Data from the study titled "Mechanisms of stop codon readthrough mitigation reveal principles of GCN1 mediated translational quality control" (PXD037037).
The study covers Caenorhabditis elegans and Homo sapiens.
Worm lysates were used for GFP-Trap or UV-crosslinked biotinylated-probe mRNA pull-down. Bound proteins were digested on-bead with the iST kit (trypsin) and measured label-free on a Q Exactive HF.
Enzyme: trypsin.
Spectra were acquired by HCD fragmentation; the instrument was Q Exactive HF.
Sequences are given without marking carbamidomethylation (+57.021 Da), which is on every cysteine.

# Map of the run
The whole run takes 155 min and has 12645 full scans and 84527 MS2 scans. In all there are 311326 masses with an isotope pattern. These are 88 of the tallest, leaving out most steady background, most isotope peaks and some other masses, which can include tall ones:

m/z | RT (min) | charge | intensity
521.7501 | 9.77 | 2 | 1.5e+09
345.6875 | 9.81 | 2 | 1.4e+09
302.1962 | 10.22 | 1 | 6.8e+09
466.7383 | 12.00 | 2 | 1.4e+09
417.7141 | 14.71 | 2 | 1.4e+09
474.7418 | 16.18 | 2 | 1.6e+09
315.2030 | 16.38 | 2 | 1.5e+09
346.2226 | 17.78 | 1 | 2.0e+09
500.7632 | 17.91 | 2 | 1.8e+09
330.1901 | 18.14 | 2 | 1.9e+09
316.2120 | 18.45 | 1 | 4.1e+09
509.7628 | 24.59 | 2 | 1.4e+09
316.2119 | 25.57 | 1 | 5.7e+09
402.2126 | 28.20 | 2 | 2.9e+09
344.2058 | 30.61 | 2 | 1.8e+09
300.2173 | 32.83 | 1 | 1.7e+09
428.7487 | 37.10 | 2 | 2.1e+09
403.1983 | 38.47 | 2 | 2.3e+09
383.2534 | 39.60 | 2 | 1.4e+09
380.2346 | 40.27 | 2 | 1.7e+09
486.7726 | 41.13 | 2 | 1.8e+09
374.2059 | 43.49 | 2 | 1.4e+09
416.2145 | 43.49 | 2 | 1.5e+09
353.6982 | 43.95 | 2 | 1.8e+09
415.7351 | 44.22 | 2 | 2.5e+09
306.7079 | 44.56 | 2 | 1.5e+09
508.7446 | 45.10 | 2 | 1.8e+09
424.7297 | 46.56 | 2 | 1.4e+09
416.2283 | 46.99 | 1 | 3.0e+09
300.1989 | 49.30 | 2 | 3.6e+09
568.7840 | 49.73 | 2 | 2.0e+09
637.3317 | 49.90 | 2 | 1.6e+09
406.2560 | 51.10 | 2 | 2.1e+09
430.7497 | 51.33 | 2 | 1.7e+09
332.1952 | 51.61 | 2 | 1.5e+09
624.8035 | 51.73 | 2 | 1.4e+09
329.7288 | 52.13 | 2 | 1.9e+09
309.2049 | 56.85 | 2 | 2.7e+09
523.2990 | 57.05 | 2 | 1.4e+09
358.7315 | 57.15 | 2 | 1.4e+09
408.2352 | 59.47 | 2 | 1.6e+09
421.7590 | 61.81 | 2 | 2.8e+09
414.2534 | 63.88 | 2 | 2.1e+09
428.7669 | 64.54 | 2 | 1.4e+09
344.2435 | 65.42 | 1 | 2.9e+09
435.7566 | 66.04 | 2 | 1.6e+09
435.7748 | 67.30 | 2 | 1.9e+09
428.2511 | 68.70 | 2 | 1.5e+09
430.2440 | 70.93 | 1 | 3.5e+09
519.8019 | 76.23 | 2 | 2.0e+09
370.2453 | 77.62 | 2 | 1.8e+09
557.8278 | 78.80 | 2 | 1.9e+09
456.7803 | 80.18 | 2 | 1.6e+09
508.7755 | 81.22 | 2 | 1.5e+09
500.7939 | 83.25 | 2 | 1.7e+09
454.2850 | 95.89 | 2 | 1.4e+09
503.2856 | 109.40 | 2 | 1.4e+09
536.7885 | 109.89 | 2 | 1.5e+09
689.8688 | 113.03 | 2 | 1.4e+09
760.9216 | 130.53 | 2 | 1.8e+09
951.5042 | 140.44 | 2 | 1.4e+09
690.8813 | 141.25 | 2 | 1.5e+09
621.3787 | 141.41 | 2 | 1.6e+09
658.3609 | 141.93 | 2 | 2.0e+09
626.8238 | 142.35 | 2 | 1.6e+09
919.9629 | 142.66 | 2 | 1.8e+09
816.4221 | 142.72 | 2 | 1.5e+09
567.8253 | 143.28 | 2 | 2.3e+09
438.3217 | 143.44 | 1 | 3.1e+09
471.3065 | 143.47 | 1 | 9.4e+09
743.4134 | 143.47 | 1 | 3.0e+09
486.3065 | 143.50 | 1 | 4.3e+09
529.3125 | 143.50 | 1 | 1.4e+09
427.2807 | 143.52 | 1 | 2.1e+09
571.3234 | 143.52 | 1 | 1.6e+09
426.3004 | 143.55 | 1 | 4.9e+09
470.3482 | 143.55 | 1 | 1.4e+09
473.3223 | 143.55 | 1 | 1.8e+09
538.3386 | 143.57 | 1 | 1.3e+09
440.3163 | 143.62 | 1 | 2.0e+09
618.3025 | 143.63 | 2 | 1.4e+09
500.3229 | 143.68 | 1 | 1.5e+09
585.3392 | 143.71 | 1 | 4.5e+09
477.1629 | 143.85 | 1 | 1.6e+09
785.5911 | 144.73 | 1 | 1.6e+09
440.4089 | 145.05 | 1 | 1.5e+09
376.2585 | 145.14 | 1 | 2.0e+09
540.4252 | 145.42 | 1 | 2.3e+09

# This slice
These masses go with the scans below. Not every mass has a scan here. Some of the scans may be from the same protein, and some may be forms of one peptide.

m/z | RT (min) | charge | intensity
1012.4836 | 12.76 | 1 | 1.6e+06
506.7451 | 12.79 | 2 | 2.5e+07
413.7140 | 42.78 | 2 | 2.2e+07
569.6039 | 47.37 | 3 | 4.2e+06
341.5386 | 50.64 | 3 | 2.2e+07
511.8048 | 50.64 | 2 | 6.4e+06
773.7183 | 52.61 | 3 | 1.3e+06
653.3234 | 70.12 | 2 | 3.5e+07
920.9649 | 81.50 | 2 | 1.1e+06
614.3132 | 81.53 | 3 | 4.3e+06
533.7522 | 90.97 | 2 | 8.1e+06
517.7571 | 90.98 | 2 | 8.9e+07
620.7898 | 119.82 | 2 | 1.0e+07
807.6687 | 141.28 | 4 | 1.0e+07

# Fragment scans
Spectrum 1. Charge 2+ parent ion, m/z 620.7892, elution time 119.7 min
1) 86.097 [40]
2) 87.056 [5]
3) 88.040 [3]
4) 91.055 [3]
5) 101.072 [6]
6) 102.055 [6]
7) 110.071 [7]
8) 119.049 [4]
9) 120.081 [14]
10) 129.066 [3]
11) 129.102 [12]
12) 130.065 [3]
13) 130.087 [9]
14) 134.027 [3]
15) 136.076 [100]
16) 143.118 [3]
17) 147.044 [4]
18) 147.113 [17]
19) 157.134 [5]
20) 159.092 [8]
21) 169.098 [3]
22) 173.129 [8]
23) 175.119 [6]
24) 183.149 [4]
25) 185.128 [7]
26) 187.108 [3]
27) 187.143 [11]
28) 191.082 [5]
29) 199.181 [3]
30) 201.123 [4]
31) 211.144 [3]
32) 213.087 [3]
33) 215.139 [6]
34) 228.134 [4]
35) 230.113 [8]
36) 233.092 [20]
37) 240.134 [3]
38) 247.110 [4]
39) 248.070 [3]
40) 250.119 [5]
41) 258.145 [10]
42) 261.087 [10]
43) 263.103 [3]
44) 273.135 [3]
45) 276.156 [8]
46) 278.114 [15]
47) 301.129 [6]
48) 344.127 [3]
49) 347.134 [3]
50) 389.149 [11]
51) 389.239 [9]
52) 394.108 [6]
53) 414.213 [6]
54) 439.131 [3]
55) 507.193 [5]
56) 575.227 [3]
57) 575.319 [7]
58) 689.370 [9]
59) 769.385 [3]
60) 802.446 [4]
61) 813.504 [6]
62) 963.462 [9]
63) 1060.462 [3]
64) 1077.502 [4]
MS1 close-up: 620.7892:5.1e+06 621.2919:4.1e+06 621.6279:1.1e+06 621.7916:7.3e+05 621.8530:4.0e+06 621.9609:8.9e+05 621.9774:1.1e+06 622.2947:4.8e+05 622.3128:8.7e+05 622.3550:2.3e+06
Assignment: YNCLN[Deamidated]WLEK (confidence 0.55); or YN[Deamidated]CLNWLEK (confidence 0.30); or anything else (confidence 0.15)
Identified fragments, assuming the first: 86.10 is immonium L/I | 87.06 is immonium N | 102.06 is immonium E | 129.10 is y1-18 | 130.09 is y1-17 | 136.08 is immonium Y | 147.11 is y1 | 159.09 is immonium W | 250.12 is a2 | 258.15 is y2-18 | 261.09 is b2-17 | 276.16 is y2 | 278.11 is b2 | 389.15 is internal CLN[Deamidated] | 389.24 is y3 | 575.23 is internal CLN[Deamidated]W | 575.32 is y4 | 963.46 is y7 | 1077.50 is y8

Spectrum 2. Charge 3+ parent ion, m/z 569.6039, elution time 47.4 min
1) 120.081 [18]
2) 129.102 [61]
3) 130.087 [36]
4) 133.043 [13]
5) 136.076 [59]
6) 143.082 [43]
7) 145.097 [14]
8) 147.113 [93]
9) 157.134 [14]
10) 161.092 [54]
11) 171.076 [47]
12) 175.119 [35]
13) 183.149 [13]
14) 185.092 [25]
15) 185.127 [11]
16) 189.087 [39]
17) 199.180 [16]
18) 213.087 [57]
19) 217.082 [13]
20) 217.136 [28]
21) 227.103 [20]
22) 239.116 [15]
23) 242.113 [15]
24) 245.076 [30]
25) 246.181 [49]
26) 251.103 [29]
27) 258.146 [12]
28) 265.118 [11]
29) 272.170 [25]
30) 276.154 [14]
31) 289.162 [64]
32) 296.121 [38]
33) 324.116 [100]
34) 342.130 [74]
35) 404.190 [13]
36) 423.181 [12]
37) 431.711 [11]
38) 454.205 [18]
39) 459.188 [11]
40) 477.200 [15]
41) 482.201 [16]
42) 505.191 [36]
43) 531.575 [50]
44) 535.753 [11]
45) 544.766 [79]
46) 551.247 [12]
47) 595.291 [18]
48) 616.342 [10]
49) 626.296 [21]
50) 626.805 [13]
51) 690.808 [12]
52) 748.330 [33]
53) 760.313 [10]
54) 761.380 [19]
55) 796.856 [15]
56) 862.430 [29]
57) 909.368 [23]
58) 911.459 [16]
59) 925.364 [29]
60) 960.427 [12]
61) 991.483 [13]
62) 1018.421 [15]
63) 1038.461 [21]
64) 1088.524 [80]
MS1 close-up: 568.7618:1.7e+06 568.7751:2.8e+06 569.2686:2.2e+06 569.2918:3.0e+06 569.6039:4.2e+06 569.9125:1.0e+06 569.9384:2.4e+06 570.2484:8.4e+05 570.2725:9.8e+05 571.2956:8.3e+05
Assignment: IPDEYPETAEREEK via the M+1 peak (confidence 0.99)
Identified fragments: 129.10 is y1-18 | 130.09 is y1-17 | 136.08 is immonium Y | 147.11 is y1 | 183.15 is a2 | 258.15 is y2-18 | 276.15 is y2 | 324.12 is internal PDE-18 | 342.13 is internal PDE | 431.71 is y7^2 | 505.19 is internal PDEY | 531.58 is y13^3 | 535.75 is y9-18^2 | 544.77 is y9^2 | 626.30 is y10^2 | 690.81 is y11^2 | 748.33 is y12^2 | 761.38 is y6 | 796.86 is y13^2 | 862.43 is y7 | 1088.52 is y9

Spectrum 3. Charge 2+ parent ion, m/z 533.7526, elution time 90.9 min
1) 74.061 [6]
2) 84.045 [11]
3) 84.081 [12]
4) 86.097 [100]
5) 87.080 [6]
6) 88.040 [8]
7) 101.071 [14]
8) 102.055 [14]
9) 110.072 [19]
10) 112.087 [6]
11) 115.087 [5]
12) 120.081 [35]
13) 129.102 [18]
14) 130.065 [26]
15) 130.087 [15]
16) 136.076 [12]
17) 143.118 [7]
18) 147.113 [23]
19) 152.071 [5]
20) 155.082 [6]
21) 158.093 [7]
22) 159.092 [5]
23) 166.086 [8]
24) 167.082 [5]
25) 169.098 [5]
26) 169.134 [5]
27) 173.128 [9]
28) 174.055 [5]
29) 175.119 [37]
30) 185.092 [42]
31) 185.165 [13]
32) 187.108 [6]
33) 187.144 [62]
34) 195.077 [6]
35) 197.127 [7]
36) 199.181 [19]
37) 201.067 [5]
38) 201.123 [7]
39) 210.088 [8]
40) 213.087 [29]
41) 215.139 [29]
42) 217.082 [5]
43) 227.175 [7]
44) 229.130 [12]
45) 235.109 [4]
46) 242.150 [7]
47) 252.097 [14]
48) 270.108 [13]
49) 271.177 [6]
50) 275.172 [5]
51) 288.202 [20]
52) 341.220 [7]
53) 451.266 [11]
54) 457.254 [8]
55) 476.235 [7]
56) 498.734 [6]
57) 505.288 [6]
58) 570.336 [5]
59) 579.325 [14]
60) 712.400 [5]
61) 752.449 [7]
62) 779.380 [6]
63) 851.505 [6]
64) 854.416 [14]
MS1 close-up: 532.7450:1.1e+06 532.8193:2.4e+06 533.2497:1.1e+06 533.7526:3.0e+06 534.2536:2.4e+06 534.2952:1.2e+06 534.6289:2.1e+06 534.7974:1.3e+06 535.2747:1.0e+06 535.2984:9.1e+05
Assignment: DPGW[Dioxidation]QYLR (confidence 0.90)
Identified fragments: 84.05 is immonium Q-17 | 86.10 is immonium L/I | 88.04 is a1 | 101.07 is immonium Q | 112.09 is immonium R-17 | 136.08 is immonium Y | 155.08 is internal PG | 158.09 is y1-17 | 159.09 is immonium W | 175.12 is y1 | 185.09 is a2 | 195.08 is b2-18 | 213.09 is b2 | 252.10 is b3-18 | 270.11 is b3 | 271.18 is y2-17 | 288.20 is y2 | 451.27 is y3 | 476.24 is y7^2 | 579.33 is y4 | 854.42 is y6

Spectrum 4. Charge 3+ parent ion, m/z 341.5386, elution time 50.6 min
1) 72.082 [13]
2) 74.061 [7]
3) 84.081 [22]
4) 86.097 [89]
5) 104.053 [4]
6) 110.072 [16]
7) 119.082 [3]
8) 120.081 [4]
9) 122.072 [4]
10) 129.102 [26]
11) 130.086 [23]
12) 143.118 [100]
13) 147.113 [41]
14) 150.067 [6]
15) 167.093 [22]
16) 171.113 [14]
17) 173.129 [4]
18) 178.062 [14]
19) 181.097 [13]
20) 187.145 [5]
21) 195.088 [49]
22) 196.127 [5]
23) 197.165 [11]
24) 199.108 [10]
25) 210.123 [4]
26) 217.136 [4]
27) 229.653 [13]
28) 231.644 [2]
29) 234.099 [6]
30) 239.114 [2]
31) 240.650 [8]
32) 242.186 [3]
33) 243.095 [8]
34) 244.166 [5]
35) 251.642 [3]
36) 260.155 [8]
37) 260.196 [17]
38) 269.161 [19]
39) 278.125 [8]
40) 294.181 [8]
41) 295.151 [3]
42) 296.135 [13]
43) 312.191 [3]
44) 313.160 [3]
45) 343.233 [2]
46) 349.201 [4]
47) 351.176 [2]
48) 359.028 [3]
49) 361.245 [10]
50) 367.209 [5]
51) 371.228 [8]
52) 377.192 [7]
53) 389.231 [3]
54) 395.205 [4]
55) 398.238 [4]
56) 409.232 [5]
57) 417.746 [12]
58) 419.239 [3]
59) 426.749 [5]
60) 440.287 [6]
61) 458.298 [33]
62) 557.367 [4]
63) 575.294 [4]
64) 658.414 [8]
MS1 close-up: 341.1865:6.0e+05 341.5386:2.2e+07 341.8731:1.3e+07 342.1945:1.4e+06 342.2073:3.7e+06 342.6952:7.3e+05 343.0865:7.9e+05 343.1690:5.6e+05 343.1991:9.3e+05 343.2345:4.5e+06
Assignment: GLGHTVPTLK (confidence 0.99)
Identified fragments: 72.08 is immonium V | 74.06 is y1^2 | 84.08 is immonium K-17 | 86.10 is immonium L/I | 110.07 is immonium H | 129.10 is y1-18 | 130.09 is y1-17 | 143.12 is a2 | 147.11 is y1 | 167.09 is internal GH-28 | 171.11 is b2 | 181.10 is internal PT-18 | 195.09 is internal GH | 199.11 is internal PT | 210.12 is b3-18 | 229.65 is y4^2 | 239.11 is internal HT | 242.19 is y2-18 | 260.20 is y2 | 278.13 is internal GHT-18 | 294.18 is internal PTL-18 | 296.14 is internal GHT | 312.19 is internal PTL | 343.23 is y3-18 | 361.25 is y3 | 389.23 is y7-18^2 | 395.21 is internal GHTV | 398.24 is y7^2 | 417.75 is y8-18^2 | 426.75 is y8^2 | 440.29 is y4-18 | 458.30 is y4 | 557.37 is y5 | 658.41 is y6

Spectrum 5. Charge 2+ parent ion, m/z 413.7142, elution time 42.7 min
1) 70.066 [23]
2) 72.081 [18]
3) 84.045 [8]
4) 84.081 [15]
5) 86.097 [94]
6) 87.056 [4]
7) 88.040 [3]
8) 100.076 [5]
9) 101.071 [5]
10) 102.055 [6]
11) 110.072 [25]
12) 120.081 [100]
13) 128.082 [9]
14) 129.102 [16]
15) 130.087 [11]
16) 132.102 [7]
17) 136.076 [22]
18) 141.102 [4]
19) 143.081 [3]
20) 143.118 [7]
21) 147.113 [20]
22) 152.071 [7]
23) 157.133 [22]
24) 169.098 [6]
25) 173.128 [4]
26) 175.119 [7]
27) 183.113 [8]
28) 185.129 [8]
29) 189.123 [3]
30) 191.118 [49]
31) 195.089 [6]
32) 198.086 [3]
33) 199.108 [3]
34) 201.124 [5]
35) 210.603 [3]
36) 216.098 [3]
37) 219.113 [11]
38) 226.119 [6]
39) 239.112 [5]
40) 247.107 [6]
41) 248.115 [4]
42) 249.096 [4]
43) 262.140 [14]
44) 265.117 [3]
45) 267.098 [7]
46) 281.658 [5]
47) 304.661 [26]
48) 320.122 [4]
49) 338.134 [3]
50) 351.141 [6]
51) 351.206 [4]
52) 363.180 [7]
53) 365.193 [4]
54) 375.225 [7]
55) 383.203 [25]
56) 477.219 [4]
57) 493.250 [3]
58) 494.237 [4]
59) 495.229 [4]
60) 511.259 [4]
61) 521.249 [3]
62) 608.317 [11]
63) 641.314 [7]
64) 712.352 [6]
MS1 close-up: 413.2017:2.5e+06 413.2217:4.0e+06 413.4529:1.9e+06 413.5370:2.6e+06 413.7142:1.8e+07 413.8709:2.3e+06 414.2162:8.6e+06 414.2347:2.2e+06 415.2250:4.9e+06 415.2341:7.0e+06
Assignment: FAPQHGGL (confidence 0.98)
Identified fragments: 70.07 is immonium P | 84.05 is immonium Q-17 | 86.10 is immonium L/I | 101.07 is immonium Q | 110.07 is immonium H | 120.08 is immonium F | 132.10 is y1 | 141.10 is internal AP-28 | 169.10 is internal AP | 189.12 is y2 | 191.12 is a2 | 195.09 is internal HG | 219.11 is b2 | 226.12 is internal PQ | 304.66 is y6^2 | 363.18 is internal PQH | 365.19 is y4-18 | 383.20 is y4 | 477.22 is internal PQHGG | 494.24 is y5-17 | 511.26 is y5 | 608.32 is y6

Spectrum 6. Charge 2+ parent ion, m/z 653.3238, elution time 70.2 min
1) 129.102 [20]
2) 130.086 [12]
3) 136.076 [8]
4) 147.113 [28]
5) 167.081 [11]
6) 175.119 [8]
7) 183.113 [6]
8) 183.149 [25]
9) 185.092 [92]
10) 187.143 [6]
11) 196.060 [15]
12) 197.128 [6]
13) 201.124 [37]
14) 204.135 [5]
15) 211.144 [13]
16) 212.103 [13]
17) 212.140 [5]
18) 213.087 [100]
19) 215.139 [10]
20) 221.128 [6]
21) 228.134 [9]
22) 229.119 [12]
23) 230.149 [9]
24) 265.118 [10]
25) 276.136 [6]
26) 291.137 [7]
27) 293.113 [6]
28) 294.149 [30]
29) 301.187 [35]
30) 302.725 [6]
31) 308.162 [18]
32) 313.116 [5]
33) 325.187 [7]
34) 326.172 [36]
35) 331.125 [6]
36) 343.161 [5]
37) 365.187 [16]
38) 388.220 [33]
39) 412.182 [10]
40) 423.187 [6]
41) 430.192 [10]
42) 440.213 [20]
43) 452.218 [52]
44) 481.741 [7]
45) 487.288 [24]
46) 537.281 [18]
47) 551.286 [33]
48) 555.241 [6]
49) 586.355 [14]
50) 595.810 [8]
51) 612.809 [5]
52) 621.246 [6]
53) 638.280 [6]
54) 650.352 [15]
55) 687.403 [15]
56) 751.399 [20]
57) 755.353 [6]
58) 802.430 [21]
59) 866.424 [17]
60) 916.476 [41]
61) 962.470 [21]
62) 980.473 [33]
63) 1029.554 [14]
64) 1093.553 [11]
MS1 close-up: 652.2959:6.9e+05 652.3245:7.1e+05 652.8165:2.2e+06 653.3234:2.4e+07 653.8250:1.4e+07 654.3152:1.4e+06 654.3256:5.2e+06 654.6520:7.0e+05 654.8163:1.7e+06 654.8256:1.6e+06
Assignment: DPLNDTVVSAM[Oxidation]K (confidence 0.99)
Identified fragments: 129.10 is y1-18 | 130.09 is y1-17 | 147.11 is y1 | 183.11 is internal TV-18 | 183.15 is internal PL-28 | 185.09 is a2 | 201.12 is internal TV | 211.14 is internal PL | 213.09 is b2 | 228.13 is internal LN | 230.15 is y2-64 | 276.14 is y2-18 | 294.15 is y2 | 301.19 is y3-64 | 308.16 is b3-18 | 313.12 is internal NDT-18 | 325.19 is internal PLN | 326.17 is b3 | 331.13 is internal NDT | 343.16 is internal LND | 365.19 is y3 | 388.22 is y4-64 | 423.19 is b4-17 | 430.19 is internal NDTV | 440.21 is b4 | 452.22 is y4 | 481.74 is y9-18^2 | 487.29 is y5-64 | 551.29 is y5 | 555.24 is b5 | 586.36 is y6-64 | 595.81 is y11^2 | 638.28 is b6-18 | 650.35 is y6 | 687.40 is y7-64 | 751.40 is y7 | 755.35 is b7 | 802.43 is y8-64 | 866.42 is y8 | 916.48 is y9-64 | 962.47 is y9-18 | 980.47 is y9 | 1029.55 is y10-64 | 1093.55 is y10

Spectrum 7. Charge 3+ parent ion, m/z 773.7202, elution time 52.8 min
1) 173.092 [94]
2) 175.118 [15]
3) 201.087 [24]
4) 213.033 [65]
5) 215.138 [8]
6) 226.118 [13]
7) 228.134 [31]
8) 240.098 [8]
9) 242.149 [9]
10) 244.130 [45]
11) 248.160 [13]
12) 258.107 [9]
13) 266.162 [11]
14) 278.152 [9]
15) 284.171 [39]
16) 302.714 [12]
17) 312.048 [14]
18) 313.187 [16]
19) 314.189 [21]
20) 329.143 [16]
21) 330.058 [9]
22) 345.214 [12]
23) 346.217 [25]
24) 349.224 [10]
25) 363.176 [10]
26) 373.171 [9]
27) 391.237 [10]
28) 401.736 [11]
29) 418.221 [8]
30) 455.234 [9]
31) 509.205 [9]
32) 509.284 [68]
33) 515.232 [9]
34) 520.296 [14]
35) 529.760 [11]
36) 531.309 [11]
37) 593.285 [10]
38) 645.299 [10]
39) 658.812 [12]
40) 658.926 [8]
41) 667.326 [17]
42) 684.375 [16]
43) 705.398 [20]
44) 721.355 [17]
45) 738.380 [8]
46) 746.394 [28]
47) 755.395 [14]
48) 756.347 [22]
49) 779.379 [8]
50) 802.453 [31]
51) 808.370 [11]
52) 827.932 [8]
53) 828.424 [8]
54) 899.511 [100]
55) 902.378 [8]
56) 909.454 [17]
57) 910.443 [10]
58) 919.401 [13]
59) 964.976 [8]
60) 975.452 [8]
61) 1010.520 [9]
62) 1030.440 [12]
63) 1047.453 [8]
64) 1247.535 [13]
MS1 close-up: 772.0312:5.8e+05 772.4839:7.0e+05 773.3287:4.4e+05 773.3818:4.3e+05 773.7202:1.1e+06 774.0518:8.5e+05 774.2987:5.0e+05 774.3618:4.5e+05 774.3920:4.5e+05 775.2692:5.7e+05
Assignment: TAAEQYYAQQHQPPPVPQHK via the M+1 peak (confidence 0.99)
Identified fragments: 173.09 is b2 | 201.09 is internal AE | 226.12 is b3-18 | 240.10 is internal EQ-18 | 244.13 is b3 | 258.11 is internal EQ | 266.16 is y2-18 | 284.17 is y2 | 329.14 is internal AEQ | 363.18 is internal HQP | 373.17 is b4 | 391.24 is internal PPPV | 401.74 is y7^2 | 509.28 is y4 | 705.40 is y6 | 746.39 is y13^2 | 802.45 is y7 | 827.93 is y14^2 | 899.51 is y8 | 909.45 is y15^2 | 964.98 is y16-17^2

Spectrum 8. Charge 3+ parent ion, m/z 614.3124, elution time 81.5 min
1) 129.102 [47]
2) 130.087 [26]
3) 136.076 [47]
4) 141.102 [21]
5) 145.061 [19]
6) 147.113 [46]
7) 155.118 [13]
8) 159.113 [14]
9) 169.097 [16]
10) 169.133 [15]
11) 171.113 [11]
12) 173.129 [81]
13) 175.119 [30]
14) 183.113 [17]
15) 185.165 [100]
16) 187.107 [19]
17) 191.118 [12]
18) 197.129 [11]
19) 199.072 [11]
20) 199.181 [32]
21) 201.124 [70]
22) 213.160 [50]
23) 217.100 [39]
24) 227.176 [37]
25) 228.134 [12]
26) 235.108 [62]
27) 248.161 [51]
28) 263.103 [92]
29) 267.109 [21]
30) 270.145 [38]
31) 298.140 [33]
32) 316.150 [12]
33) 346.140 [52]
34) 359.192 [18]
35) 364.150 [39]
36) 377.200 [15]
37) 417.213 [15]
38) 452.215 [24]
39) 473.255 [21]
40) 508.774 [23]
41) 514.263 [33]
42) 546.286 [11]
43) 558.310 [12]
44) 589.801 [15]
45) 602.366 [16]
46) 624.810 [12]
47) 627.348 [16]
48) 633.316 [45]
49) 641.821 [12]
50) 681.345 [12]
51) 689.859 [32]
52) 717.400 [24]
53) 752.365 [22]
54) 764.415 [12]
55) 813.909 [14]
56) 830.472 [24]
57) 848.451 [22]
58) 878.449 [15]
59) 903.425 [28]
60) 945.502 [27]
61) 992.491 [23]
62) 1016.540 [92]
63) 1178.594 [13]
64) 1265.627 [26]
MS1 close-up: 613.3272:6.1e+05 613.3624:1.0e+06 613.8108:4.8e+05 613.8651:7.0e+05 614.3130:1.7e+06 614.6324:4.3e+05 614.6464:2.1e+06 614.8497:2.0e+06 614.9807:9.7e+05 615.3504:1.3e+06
Assignment: FDTVLSSVNNHLHETK (confidence 0.99)
Identified fragments: 129.10 is y1-18 | 130.09 is y1-17 | 147.11 is y1 | 235.11 is a2 | 248.16 is y2 | 263.10 is b2 | 298.14 is internal DTV-18 | 316.15 is internal DTV | 346.14 is b3-18 | 359.19 is y3-18 | 364.15 is b3 | 377.20 is y3 | 514.26 is y4 | 546.29 is y9^2 | 589.80 is y10^2 | 627.35 is y5 | 633.32 is y11^2 | 681.35 is y12-17^2 | 689.86 is y12^2 | 878.45 is y7 | 992.49 is y8 | 1178.59 is y10 | 1265.63 is y11
Another precursor seems to contribute: LVADLDELRGK (2+, m/z 614.85): 213.16 is b2 | 602.37 is y5 | 830.47 is y7 | 945.50 is y8 | 1016.54 is y9

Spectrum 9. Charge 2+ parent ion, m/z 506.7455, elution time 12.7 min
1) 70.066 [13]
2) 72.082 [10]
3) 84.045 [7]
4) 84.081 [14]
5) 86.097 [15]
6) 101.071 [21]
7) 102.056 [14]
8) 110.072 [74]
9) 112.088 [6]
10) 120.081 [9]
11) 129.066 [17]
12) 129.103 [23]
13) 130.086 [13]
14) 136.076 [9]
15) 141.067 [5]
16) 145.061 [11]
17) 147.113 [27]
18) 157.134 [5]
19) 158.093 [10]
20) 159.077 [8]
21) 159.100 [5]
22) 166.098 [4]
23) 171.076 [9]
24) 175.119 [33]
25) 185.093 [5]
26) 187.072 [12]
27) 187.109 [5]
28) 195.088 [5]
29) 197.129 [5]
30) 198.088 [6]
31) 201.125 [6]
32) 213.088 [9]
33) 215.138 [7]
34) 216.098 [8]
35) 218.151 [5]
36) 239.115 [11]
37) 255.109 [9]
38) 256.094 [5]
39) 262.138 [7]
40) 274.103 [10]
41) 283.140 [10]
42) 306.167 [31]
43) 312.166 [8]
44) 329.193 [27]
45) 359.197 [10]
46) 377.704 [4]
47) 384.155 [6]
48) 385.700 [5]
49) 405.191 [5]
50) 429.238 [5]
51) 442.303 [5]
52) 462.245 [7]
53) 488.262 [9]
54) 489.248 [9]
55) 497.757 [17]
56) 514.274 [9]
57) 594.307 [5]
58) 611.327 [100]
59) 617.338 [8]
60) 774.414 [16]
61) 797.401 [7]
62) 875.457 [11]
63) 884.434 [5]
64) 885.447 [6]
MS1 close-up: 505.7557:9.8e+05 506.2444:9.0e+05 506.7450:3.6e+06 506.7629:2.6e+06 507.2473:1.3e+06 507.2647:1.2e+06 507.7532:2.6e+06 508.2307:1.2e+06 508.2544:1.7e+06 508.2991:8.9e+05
Assignment: GASGEPGQPGR (confidence 0.99)
Identified fragments: 70.07 is immonium P | 84.05 is immonium E-18 | 101.07 is a2 | 102.06 is immonium E | 112.09 is immonium R-17 | 129.07 is b2 | 158.09 is y1-17 | 175.12 is y1 | 198.09 is b3-18 | 216.10 is b3 | 255.11 is b4-18 | 256.09 is internal SGE-18 | 274.10 is internal SGE | 283.14 is internal PGQ | 306.17 is y6^2 | 312.17 is y3-17 | 329.19 is y3 | 384.16 is b5-18 | 514.27 is y5 | 594.31 is y6-17 | 611.33 is y6

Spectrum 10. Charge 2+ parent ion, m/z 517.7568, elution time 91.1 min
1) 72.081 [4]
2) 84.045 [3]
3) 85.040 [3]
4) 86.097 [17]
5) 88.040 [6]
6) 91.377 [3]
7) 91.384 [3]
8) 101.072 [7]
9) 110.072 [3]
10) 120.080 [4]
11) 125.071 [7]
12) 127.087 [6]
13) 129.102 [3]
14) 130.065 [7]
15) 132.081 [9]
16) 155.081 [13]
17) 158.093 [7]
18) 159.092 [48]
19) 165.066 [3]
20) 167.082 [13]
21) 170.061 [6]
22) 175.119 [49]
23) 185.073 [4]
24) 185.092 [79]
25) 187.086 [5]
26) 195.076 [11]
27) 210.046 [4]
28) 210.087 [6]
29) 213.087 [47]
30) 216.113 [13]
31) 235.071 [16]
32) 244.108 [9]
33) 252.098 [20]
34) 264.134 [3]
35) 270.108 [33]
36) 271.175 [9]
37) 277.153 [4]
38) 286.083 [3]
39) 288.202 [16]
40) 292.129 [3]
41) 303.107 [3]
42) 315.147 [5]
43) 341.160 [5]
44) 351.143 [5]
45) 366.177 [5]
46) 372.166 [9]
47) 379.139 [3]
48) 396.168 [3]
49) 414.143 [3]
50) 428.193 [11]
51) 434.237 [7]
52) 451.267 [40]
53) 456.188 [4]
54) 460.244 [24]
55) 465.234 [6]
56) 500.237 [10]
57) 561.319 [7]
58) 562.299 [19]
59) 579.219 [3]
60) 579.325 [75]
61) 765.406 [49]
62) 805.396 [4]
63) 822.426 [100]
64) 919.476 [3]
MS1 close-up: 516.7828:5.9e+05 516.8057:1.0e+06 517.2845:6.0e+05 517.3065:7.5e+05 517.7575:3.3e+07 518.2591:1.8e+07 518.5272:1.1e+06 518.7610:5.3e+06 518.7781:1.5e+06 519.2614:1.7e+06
Relative to scan 3, this peptide measures about 31.99 Da lighter. The peaks in common include scan 3's b2, b3, y1, y2, y3 and y4. Shifted by that mass, divided by the ion's charge: scan 3's y6 to 822.43, y7^2 to 460.24.
Assignment: DPGWQYLR (confidence 0.99)
Identified fragments: 84.05 is immonium Q-17 | 86.10 is immonium L/I | 88.04 is a1 | 101.07 is immonium Q | 127.09 is internal PG-28 | 155.08 is internal PG | 158.09 is y1-17 | 159.09 is immonium W | 175.12 is y1 | 185.09 is a2 | 195.08 is b2-18 | 213.09 is b2 | 216.11 is internal GW-28 | 244.11 is internal GW | 252.10 is b3-18 | 264.13 is internal QY-28 | 270.11 is b3 | 271.18 is y2-17 | 277.15 is internal YL | 288.20 is y2 | 292.13 is internal QY | 315.15 is internal WQ | 341.16 is internal PGW | 372.17 is internal GWQ | 428.19 is a4 | 434.24 is y3-17 | 451.27 is y3 | 456.19 is b4 | 460.24 is y7^2 | 561.32 is y4-18 | 562.30 is y4-17 | 579.33 is y4 | 765.41 is y5 | 805.40 is y6-17 | 822.43 is y6 | 919.48 is y7

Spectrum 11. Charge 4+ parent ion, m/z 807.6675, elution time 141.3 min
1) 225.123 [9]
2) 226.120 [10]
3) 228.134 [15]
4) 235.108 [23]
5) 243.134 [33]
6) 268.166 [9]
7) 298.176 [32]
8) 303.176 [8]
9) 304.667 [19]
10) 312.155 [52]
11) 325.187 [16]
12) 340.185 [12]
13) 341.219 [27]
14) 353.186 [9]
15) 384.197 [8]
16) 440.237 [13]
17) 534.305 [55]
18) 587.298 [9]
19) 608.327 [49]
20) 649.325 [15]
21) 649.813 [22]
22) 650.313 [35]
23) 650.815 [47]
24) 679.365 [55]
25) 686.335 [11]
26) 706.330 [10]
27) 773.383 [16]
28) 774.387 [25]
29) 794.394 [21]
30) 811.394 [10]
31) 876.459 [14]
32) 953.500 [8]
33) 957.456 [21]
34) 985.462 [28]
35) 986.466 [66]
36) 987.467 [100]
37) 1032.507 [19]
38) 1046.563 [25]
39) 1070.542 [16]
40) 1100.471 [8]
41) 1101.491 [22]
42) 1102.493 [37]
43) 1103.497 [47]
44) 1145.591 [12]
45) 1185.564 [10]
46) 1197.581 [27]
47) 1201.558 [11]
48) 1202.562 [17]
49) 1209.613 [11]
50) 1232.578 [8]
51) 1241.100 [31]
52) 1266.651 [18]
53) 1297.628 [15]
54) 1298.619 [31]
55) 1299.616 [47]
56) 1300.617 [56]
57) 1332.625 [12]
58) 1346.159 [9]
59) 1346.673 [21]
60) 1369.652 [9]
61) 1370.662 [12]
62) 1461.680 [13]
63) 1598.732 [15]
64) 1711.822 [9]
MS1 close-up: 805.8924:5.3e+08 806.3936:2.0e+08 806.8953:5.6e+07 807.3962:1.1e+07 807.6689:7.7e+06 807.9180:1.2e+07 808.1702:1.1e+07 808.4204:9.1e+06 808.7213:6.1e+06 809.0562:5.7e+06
Assignment: IVQPVPISPTDQQLLHEFDIYDAPAHQR (confidence 0.99)
Identified fragments: 298.18 is internal PIS | 303.18 is y2 | 304.67 is y5^2 | 325.19 is internal VQP | 340.19 is y6^2 | 341.22 is b3 | 440.24 is y3 | 608.33 is y5 | 679.37 is y6 | 794.39 is y7 | 957.46 is y8 | 1032.51 is y17-17^2 | 1070.54 is y9 | 1185.56 is y10 | 1197.58 is y20^2 | 1232.58 is y21-17^2 | 1241.10 is y21^2 | 1297.63 is y22^2 | 1332.63 is y11 | 1346.16 is y23^2 | 1461.68 is y12 | 1598.73 is y13 | 1711.82 is y14

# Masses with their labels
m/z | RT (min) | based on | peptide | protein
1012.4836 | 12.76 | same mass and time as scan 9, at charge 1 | GASGEPGQPGR | col-124
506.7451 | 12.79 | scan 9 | GASGEPGQPGR | col-124
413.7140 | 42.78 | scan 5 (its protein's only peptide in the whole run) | FAPQHGGL | unc-50 (rests on one peptide)
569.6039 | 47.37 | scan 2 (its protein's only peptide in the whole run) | IPDEYPETAEREEK via the M+1 peak | DsbC domain-containing protein (O62520) (rests on one peptide)
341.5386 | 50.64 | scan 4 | GLGHTVPTLK | marb-1
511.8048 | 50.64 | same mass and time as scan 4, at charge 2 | GLGHTVPTLK | marb-1
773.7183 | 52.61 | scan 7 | TAAEQYYAQQHQPPPVPQHK via the M+1 peak | cpna-1
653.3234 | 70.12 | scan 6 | DPLNDTVVSAM[Oxidation]K | unc-54
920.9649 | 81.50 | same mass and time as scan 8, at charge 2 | FDTVLSSVNNHLHETK | cpna-1
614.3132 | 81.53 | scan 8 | FDTVLSSVNNHLHETK | cpna-1
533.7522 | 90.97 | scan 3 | DPGW[Dioxidation]QYLR | unc-54
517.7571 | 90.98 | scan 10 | DPGWQYLR | unc-54
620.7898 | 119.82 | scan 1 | YNCLN[Deamidated]WLEK (site uncertain) | unc-54 (or a close relative)
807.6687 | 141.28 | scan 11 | IVQPVPISPTDQQLLHEFDIYDAPAHQR | cpna-1

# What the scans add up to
- Scans 1, 3, 6 and 10: 3 peptides of Myosin-4 (unc-54, P02566). These scans cover residues 6-13, 588-596 and 599-610 of its 1963 residues. 1 of the peptides could also come from a close relative.
- Scans 7, 8 and 11: 3 peptides of Copine family protein 1 (cpna-1, H2KYS8). These scans cover residues 146-161 and 201-248 of its 1107 residues.